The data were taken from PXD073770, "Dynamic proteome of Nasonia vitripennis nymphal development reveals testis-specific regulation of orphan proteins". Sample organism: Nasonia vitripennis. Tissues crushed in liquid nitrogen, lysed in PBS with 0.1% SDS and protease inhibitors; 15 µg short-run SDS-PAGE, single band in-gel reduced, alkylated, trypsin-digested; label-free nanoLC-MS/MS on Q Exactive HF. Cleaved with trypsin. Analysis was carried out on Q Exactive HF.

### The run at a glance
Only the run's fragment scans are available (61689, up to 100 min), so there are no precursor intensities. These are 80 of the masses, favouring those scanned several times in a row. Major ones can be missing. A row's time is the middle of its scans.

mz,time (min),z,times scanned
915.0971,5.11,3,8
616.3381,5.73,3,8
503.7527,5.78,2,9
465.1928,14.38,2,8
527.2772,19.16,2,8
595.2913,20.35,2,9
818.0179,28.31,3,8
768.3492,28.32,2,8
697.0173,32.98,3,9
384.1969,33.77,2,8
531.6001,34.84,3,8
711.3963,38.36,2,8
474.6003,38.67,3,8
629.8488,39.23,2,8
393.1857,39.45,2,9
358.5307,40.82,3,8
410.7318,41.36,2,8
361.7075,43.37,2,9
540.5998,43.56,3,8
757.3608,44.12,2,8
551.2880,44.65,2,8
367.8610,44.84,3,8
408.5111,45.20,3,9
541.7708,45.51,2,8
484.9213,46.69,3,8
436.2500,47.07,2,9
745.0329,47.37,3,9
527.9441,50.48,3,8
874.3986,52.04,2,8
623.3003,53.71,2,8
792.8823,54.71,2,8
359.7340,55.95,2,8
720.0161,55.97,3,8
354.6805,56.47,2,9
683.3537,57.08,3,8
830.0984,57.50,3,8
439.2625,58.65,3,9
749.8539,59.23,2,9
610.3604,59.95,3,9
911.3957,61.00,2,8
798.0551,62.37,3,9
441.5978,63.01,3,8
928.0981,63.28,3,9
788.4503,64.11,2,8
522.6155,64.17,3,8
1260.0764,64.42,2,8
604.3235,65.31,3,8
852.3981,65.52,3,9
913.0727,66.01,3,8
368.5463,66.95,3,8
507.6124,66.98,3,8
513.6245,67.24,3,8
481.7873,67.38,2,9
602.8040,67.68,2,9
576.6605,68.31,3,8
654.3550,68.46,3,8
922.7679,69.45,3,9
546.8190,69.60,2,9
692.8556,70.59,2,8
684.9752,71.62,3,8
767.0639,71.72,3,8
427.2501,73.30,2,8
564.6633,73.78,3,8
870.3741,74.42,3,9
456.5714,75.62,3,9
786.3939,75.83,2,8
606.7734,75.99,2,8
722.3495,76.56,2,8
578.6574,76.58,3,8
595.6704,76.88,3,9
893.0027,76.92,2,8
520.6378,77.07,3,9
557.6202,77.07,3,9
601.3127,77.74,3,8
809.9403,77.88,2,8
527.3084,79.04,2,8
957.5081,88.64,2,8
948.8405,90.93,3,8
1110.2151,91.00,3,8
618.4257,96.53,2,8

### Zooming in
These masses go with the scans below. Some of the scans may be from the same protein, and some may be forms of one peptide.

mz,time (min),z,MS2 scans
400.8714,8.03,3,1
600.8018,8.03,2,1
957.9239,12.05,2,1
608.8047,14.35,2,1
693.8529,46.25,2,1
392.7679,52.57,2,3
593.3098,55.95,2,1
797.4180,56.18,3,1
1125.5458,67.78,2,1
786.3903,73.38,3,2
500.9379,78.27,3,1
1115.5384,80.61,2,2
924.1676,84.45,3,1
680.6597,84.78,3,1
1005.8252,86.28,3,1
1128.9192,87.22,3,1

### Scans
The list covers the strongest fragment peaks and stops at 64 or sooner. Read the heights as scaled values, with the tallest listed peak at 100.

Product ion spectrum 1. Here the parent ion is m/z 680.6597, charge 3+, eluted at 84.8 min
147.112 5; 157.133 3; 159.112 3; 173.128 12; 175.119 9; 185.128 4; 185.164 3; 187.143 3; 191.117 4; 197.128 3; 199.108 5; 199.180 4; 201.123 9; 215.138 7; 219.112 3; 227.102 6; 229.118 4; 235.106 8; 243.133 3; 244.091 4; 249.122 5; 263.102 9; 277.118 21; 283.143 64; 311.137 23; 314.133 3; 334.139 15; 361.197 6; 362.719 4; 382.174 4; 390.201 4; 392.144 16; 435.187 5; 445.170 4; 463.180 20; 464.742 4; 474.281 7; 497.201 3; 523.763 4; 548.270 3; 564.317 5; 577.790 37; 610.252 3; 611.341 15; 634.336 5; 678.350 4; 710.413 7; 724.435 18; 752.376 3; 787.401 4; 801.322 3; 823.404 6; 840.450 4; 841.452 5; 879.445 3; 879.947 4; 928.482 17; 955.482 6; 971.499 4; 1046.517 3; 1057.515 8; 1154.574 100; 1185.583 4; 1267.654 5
Peak assignments:
175.119 y1
191.117 int FA-CO
199.108 int PE-CO
215.138 int EI-CO
219.112 int FA
227.102 int PE
235.106 int DF-CO
243.133 int EI
249.122 int FE-CO
263.102 int DF
277.118 int FE
283.143 a2
311.137 b2
314.133 int PES
334.139 int FAD
361.197 y2
382.174 b3
390.201 int FEI
392.144 int DFE
445.170 int PESM
463.180 int ADFE
464.742 y7 2+
474.281 y3
497.201 b4
577.790 y9 2+
611.341 y4
634.336 y10 2+
710.413 y5
841.452 y6
928.482 y7
1057.515 y8
1154.574 y9
1267.654 y10
Best candidate: YFADFEIPESMVHLWR
Match confidence: 99%
Protein: CLIC N-terminal domain-containing protein (100116483, A0A7M7G2X0)

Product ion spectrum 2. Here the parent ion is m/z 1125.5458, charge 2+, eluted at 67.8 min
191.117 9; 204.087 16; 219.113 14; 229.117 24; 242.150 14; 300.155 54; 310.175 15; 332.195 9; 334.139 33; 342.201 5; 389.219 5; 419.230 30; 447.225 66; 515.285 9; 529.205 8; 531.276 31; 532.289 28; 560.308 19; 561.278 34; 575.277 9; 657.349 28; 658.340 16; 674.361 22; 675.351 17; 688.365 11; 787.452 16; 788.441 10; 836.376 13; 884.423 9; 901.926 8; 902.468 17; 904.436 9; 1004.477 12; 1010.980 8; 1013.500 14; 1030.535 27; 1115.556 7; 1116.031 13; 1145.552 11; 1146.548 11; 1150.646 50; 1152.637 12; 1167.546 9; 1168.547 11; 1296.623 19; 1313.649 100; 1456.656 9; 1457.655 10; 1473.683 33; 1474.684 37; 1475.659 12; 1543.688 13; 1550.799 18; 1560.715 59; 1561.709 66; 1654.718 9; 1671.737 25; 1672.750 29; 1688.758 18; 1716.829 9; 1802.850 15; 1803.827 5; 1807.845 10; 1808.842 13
Peak assignments:
191.117 int AF-CO
219.113 int AF
229.117 b2
242.150 int LQ
300.155 b3
310.175 y2
332.195 int AFL
334.139 int DAF
342.201 int DII
389.219 int FLQ
419.230 a4
447.225 b4
560.308 b5
561.278 y4
674.361 y5
688.365 b6
787.452 y6
836.376 y14-NH3 2+
902.468 y7
1013.500 y8-NH3
1030.535 y8
1116.031 prec-NH3 2+
1145.552 y9
1146.548 y9 M+1
1296.623 y11-NH3
1313.649 y11
1456.656 y12-NH3
1457.655 y12-NH3 M+1
1473.683 y12
1474.684 y12 M+1
1543.688 y13-NH3
1560.715 y13
1561.709 y13 M+1
1671.737 y14-NH3
1672.750 y14-NH3 M+1
1688.758 y14
Best candidate: LDAFLQSC[+57.0215]PADQDIINHYK as its M+2 isotope
Match confidence: 99%
Protein: CLIC N-terminal domain-containing protein (100116483, A0A7M7G2X0)

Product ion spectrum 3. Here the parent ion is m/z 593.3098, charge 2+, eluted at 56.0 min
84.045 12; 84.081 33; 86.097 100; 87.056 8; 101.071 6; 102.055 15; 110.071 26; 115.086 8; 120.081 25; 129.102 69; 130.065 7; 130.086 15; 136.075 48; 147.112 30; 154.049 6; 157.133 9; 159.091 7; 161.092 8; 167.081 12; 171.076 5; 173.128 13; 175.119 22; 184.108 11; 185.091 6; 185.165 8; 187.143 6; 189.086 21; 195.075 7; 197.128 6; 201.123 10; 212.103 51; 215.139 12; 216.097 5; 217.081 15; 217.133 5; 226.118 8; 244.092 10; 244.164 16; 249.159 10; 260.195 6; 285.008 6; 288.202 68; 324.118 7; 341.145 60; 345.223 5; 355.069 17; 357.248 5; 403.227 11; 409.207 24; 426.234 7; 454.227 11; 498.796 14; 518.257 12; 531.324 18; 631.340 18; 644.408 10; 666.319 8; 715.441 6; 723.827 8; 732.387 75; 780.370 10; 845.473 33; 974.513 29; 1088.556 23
Peak assignments:
84.045 imm(E-H2O)
86.097 imm(L/I)
87.056 imm(N)
102.055 imm(E)
175.119 y1
184.108 a2
187.143 int IT-CO
195.075 b2-NH3
197.128 int IT-H2O
212.103 b2
215.139 int IT
216.097 int NE-CO
244.092 int NE
288.202 y2
324.118 b3-NH3
341.145 b3
403.227 y3
426.234 a4
454.227 b4
518.257 y4
631.340 y5
732.387 y6
845.473 y7
974.513 y8
1088.556 y9
Best candidate: PNEITIDDLR
Match confidence: 99%
Protein: 5'-nucleotidase (A0A7M7TCQ5)

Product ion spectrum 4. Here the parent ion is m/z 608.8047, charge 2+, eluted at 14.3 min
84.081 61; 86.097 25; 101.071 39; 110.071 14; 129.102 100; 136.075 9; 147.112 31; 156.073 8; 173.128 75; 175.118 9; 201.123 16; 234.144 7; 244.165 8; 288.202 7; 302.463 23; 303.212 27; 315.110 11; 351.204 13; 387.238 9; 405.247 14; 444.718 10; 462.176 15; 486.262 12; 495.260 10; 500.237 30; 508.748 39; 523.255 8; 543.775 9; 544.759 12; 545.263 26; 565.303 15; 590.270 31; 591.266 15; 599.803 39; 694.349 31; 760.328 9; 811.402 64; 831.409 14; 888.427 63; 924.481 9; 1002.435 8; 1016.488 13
Peak assignments:
84.081 imm(K-NH3)
86.097 imm(L/I)
101.071 imm(Q)
110.071 imm(H)
129.102 y1-H2O
147.112 y1
173.128 a2
201.123 b2
303.212 y2
444.718 y7 2+
500.237 y8-NH3 2+
508.748 y8 2+
523.255 b5
565.303 y4
599.803 prec-H2O 2+
694.349 y5
831.409 y6
888.427 y7
1016.488 y8
Best candidate: SLQGHEFDRK
Match confidence: 99%
Protein: 5'-nucleotidase (A0A7M7TCQ5)
Probably mixed in: KYIPNNPQNK/2 at m/z 608.33, with b3 405.247, y4 486.262, y7 811.402, y8 924.481

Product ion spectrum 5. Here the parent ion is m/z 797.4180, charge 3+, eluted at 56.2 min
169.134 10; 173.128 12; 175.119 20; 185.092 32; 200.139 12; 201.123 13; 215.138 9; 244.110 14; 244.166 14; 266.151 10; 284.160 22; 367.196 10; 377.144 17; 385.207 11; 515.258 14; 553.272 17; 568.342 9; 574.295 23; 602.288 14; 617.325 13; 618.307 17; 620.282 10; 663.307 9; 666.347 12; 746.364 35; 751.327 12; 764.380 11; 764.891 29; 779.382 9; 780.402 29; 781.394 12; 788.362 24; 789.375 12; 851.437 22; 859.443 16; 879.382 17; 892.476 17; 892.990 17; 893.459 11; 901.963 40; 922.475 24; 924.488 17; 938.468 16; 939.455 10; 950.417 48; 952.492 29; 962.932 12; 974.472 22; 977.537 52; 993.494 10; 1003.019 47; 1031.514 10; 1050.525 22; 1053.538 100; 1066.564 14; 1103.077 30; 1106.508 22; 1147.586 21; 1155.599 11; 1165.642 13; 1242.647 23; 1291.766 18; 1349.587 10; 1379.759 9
Peak assignments:
173.128 int VT-CO
175.119 y1
185.092 b2
201.123 int VT
266.151 b3-H2O
284.160 b3
367.196 b4-H2O
385.207 b4
553.272 y4
574.295 y11 2+
666.347 y5
780.402 y6
851.437 y7
893.459 y17-NH3 2+
901.963 y17 2+
922.475 y8
952.492 y18 2+
1003.019 y19 2+
1050.525 y10
1053.538 y20 2+
1103.077 y21 2+
1147.586 y11
1155.599 b11
1242.647 b12
Best candidate: SPVTTTPRPAFSPGAAANLYNTR as its M+1 isotope
Match confidence: 99%
Protein: DDB1- and CUL4-associated factor 1 (A0A7M7H9N5)

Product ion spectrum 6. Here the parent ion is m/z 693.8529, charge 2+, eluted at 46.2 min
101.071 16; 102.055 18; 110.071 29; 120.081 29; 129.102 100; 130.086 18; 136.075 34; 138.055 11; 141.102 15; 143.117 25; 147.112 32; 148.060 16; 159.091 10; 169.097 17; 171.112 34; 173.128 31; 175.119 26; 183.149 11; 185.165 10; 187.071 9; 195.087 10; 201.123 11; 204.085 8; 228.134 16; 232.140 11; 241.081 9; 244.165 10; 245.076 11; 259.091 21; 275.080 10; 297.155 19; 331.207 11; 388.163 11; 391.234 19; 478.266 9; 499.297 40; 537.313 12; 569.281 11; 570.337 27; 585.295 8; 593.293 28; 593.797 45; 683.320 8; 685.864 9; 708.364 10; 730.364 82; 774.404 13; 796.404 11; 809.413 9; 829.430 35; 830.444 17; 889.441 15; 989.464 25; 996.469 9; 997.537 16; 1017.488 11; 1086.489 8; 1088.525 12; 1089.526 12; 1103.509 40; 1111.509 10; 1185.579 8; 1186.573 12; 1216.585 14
Peak assignments:
143.117 a2
171.112 b2
175.119 y1
388.163 int INC[+57.0215]
499.297 y4
570.337 y5
730.364 y6
829.430 y7
989.464 y8
1086.489 y9-NH3
1103.509 y9
1216.585 y10
Best candidate: AVINC[+57.0215]VC[+57.0215]APINR
Match confidence: 99%
Protein: DDB1- and CUL4-associated factor 1 (A0A7M7H9N5)
Probably mixed in: SLPAQDSLQDVGR/2 at m/z 693.35, with b2 201.123, y2 232.140, y3 331.207, y7 774.404, y8 889.441, y9 1017.488, y10 1088.525, y11 1185.579

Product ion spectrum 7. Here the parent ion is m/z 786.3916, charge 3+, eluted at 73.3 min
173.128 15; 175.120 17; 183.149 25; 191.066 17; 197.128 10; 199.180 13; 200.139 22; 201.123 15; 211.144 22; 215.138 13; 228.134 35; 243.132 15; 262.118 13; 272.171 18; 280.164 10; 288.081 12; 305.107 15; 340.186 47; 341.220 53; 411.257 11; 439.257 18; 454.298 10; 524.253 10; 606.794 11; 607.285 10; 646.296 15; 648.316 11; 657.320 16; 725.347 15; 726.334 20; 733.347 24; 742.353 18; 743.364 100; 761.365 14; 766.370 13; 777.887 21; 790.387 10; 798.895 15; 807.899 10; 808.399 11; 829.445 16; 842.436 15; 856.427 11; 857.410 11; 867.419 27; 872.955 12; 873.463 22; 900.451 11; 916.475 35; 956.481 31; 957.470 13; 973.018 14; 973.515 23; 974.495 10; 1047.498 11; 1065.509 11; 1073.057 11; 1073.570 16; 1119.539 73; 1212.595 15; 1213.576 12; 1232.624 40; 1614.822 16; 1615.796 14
Peak assignments:
191.066 y2
288.081 y3-NH3
305.107 y3
340.186 int PIE
411.257 int SIPI
439.257 int PIEV
524.253 b4
606.794 b10 2+
646.296 y6
648.316 b11-H2O 2+
657.320 b11 2+
725.347 y7-H2O
726.334 y7-NH3
742.353 b13-H2O 2+
743.364 y7
766.370 b6
798.895 b14-H2O 2+
807.899 b14 2+
808.399 b14 2+ M+1
856.427 y8
867.419 b7
1047.498 b9-H2O
1065.509 b9
1212.595 b10
1614.822 b14
Best candidate: KHEELETPTFTTSIPIEVNGD
Match confidence: 99%
Protein: CLIC N-terminal domain-containing protein (100116483, A0A7M7G2X0)

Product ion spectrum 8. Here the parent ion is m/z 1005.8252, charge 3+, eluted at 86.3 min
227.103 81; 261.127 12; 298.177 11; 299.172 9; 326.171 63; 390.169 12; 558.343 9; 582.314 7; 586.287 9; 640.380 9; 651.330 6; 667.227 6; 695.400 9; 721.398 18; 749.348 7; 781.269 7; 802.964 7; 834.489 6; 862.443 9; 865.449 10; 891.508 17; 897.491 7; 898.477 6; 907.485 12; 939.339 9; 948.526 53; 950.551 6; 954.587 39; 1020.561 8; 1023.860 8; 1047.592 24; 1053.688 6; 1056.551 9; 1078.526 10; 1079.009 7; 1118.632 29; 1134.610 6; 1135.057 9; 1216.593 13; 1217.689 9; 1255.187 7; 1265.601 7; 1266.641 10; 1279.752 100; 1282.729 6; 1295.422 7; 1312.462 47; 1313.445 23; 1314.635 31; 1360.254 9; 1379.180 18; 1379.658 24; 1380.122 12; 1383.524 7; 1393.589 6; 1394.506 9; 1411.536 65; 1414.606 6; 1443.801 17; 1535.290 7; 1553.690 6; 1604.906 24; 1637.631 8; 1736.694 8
Peak assignments:
326.171 int VPE
582.314 int PEIEL
640.380 y11 2+
651.330 int PEVPEV
667.227 b6
695.400 int PEIELI
781.269 b7
802.964 y14 2+
939.339 b9
954.587 y8
1279.752 y11
1295.422 b13-NH3
1312.462 b13
1394.506 b14-NH3
1411.536 b14
1604.906 y14
1637.631 b16
1736.694 b17
Best candidate: [+42.0106]-ADDGHENGTSNGDVPEVPEVPEIELIIK
Match confidence: 90%
Protein: CLIC N-terminal domain-containing protein (100116483, A0A7M7G2X0)

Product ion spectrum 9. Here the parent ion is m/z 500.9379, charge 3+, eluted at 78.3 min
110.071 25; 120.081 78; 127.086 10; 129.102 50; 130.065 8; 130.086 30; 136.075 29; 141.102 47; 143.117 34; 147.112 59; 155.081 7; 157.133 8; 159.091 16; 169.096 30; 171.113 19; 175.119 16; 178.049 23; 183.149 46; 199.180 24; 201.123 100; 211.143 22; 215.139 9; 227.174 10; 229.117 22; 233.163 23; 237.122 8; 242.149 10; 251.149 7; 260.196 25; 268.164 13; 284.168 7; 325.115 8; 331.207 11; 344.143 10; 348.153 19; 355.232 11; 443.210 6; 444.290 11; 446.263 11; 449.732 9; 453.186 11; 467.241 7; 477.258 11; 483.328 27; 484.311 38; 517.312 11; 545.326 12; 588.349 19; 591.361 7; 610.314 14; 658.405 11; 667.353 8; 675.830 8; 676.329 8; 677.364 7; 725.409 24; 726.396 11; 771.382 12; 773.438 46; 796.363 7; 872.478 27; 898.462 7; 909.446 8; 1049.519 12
Peak assignments: none
Best candidate: unknown

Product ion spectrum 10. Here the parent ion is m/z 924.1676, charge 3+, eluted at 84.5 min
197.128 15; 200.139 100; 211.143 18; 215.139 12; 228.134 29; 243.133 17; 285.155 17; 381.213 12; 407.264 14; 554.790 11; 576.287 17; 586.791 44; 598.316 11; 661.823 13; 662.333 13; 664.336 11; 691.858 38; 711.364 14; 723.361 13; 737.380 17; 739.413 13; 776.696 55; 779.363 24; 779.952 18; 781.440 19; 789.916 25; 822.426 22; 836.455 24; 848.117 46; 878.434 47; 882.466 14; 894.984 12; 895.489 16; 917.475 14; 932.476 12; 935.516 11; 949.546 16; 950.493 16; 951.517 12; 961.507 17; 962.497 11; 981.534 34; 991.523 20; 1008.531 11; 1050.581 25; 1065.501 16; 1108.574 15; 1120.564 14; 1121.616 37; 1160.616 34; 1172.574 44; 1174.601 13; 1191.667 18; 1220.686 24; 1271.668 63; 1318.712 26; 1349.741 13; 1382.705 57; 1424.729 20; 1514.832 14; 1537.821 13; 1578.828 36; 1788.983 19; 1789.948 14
Peak assignments:
200.139 a2
228.134 b2
381.213 y3
576.287 b6
737.380 y6
739.413 y13 2+
836.455 y7
848.117 y23 3+
932.476 b9-H2O
950.493 b9
1008.531 b19-NH3 2+
1050.581 y9
1121.616 y10
1220.686 y11
1271.668 y23 2+
1349.741 y12
Best candidate: NIPGGHNLFVQDKEVATLVENLFSK as its M+1 isotope
Match confidence: 90%
Protein: CLIC N-terminal domain-containing protein (100116483, A0A7M7G2X0)
Probably mixed in: IEAGQVGINVPIPVPLPM[+15.9949]FSFTGNKK/3 at m/z 923.84, with b2 243.133, b6 598.316, b9 882.466, b10 981.534, y10 1172.574, b12 1191.667, y12 1382.705, y14 1578.828

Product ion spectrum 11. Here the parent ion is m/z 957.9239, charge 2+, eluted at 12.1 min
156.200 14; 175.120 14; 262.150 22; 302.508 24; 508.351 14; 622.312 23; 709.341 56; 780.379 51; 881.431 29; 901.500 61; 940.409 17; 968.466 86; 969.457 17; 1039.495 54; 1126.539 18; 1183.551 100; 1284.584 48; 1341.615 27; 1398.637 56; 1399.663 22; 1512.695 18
Peak assignments:
175.120 y1
262.150 y2
622.312 y6
709.341 y7
780.379 y8
881.431 y9
968.466 y10
1039.495 y11
1126.539 y12
1183.551 y13
1284.584 y14
1341.615 y15
1398.637 y16
1512.695 y17
Best candidate: SNSNNGGTGSASTASSSSVSR
Match confidence: 99%
Protein: Ubiquitin-like protein 7 (100123285, A0A7M7H9U3)

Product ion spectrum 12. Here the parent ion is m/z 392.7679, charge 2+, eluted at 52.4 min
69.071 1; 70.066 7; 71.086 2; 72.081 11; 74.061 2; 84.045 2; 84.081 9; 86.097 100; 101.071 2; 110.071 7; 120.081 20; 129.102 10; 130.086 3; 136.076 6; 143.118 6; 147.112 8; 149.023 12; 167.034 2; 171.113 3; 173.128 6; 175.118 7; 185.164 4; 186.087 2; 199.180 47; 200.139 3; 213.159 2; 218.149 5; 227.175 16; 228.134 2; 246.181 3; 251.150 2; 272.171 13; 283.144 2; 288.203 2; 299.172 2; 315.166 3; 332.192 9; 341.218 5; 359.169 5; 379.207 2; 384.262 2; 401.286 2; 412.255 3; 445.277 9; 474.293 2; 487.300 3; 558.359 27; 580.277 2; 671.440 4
Peak assignments:
84.081 imm(K-NH3)
86.097 imm(L/I)
129.102 y1-H2O
130.086 y1-NH3
147.112 y1
186.087 int NA
199.180 a2
200.139 y2-H2O
218.149 y2
227.175 b2
228.134 int LN
299.172 int LNA
315.166 y3-NH3
332.192 y3
341.218 int LLN
412.255 int LLNA
445.277 y4
558.359 y5
671.440 y6
Best candidate: LLLLNAK
Match confidence: 99%
Protein: CLIC N-terminal domain-containing protein (100116483, A0A7M7G2X0)

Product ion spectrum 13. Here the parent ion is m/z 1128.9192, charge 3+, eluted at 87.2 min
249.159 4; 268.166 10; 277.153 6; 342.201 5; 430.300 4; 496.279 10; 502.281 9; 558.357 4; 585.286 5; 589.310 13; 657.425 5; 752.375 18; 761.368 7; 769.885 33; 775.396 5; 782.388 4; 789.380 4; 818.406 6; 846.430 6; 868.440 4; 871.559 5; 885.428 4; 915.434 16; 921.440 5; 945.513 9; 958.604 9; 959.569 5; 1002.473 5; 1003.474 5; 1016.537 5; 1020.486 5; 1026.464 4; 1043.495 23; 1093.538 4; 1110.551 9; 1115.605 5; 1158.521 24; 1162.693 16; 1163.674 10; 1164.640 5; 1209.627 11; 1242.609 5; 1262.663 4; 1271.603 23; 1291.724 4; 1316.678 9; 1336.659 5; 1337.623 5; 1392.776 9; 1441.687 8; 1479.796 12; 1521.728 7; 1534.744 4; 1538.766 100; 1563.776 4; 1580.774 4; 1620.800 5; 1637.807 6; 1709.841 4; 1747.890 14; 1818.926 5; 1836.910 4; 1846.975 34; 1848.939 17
Peak assignments:
249.159 a2
277.153 b2
430.300 y4
558.357 y5
657.425 y6
871.559 y8
921.440 b8
958.604 y9
1002.473 b9-H2O
1003.474 b9-NH3
1020.486 b9
1162.693 y11
1291.724 y12
1336.659 b13
1392.776 y13
1479.796 y14
1818.926 y17-NH3
Best candidate: LYVSENNTVATSGLVNNQSTEGFSTIVQALVK as its M+1 isotope
Match confidence: 75%
Not ruled out: LYVSENNTVATSGLVN[+0.9840]NQSTEGFSTIVQALVK 5%; LYVSENNTVATSGLVNN[+0.9840]QSTEGFSTIVQALVK 5%; anything else 15%
A deamidated peptide is hard to tell from a heavier isotope of the unmodified one.
Protein: GST C-terminal domain-containing protein (100113635, A0A7M7G3R3)
Probably mixed in: LLDQDFGIGLHPEQLAVPGILDQYYSPMVR/3 at m/z 1128.91, with b3 342.201, y4 502.281, b5 585.286, y5 589.310, y6 752.375, b7 789.380, y7 915.434, y8 1043.495, y9 1158.521, b11 1209.627, y10 1271.603, y13 1538.766, b14 1563.776, b16 1747.890, b17 1846.975

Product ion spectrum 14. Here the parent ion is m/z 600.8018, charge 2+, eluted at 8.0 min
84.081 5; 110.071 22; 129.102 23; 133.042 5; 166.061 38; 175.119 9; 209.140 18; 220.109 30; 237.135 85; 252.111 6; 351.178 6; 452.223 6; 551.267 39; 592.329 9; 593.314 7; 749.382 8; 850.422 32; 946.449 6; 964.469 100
Peak assignments:
110.071 imm(H)
175.119 y1
209.140 a2
237.135 b2
252.111 int HN
351.178 b3
452.223 b4
551.267 y10 2+
749.382 y7
850.422 y8
946.449 y9-H2O
964.469 y9
Best candidate: VHNTSSAETVR
Match confidence: 99%
Protein: DDB1- and CUL4-associated factor 1 (A0A7M7H9N5)

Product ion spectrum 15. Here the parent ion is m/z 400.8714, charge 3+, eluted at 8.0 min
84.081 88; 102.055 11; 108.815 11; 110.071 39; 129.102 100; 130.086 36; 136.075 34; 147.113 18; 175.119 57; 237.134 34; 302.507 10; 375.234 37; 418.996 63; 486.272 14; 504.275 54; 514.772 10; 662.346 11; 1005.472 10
Peak assignments:
102.055 imm(E)
110.071 imm(H)
175.119 y1
237.134 b2
375.234 y3
486.272 y4-H2O
504.275 y4
662.346 y6
Best candidate: VHNTSSAETVR
Match confidence: 99%
Protein: DDB1- and CUL4-associated factor 1 (A0A7M7H9N5)

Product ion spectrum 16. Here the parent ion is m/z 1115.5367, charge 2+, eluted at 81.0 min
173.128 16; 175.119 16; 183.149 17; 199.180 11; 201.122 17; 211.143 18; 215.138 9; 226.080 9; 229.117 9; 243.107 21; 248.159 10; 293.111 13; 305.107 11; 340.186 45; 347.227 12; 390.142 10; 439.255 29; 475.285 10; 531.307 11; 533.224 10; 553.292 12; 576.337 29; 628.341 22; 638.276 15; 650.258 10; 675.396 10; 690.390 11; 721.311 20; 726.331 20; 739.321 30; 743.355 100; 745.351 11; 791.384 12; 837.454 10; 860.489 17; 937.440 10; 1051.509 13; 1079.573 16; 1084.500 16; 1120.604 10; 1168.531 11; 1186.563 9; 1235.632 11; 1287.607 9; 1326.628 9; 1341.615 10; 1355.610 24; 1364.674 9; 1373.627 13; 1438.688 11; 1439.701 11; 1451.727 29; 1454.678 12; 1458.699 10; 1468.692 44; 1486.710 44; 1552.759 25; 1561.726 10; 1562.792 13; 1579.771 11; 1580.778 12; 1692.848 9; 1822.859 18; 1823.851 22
Peak assignments:
305.107 y3
340.186 int PIE
439.255 int PIEV
533.224 y5
638.276 b5
721.311 b6-H2O
726.331 y7-NH3
739.321 b6
743.355 y7
937.440 b8
1084.500 b9
1355.610 b12-H2O
1373.627 b12
1468.692 b13-H2O
1486.710 b13
Best candidate: HEELETPTFTTSIPIEVNGD as its M+1 isotope
Match confidence: 90%
Protein: CLIC N-terminal domain-containing protein (100116483, A0A7M7G2X0)

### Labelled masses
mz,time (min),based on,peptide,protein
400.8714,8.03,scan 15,VHNTSSAETVR,DDB1- and CUL4-associated factor 1 (A0A7M7H9N5)
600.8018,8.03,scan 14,VHNTSSAETVR,DDB1- and CUL4-associated factor 1 (A0A7M7H9N5)
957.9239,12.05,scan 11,SNSNNGGTGSASTASSSSVSR,Ubiquitin-like protein 7 (A0A7M7H9U3)
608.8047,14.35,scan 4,SLQGHEFDRK,5'-nucleotidase (A0A7M7TCQ5)
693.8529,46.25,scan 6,AVINC[+57.0215]VC[+57.0215]APINR,DDB1- and CUL4-associated factor 1 (A0A7M7H9N5)
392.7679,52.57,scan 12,LLLLNAK,CLIC N-terminal domain-containing protein (A0A7M7G2X0)
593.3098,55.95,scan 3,PNEITIDDLR,5'-nucleotidase (A0A7M7TCQ5)
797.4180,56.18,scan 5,SPVTTTPRPAFSPGAAANLYNTR as its M+1 isotope,DDB1- and CUL4-associated factor 1 (A0A7M7H9N5)
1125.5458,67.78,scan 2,LDAFLQSC[+57.0215]PADQDIINHYK as its M+2 isotope,CLIC N-terminal domain-containing protein (A0A7M7G2X0)
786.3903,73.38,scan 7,KHEELETPTFTTSIPIEVNGD,CLIC N-terminal domain-containing protein (A0A7M7G2X0)
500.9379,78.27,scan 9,not assigned,-
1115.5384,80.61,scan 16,HEELETPTFTTSIPIEVNGD as its M+1 isotope,CLIC N-terminal domain-containing protein (A0A7M7G2X0)
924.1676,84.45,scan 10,NIPGGHNLFVQDKEVATLVENLFSK as its M+1 isotope,CLIC N-terminal domain-containing protein (A0A7M7G2X0)
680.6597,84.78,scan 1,YFADFEIPESMVHLWR,CLIC N-terminal domain-containing protein (A0A7M7G2X0)
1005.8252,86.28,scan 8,[+42.0106]-ADDGHENGTSNGDVPEVPEVPEIELIIK,CLIC N-terminal domain-containing protein (A0A7M7G2X0)
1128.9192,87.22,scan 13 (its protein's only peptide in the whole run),LYVSENNTVATSGLVNNQSTEGFSTIVQALVK as its M+1 isotope (uncertain),GST C-terminal domain-containing protein (A0A7M7G3R3) (rests on one peptide)

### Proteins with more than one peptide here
- Scans 1, 2, 7, 8, 10, 12 and 16: 7 peptides of CLIC N-terminal domain-containing protein (100116483, A0A7M7G2X0). These scans cover residues 2-29, 108-132, 135-141, 196-211, 219-237 and 246-266 of its 266 residues.
- Scans 3 and 4: 2 peptides of 5'-nucleotidase (A0A7M7TCQ5). These scans cover residues 2-11 and 117-126 of its 294 residues.
- Scans 5, 6, 14 and 15: 3 peptides of DDB1- and CUL4-associated factor 1 (A0A7M7H9N5). These scans cover residues 699-709, 767-778 and 978-1000 of its 1589 residues.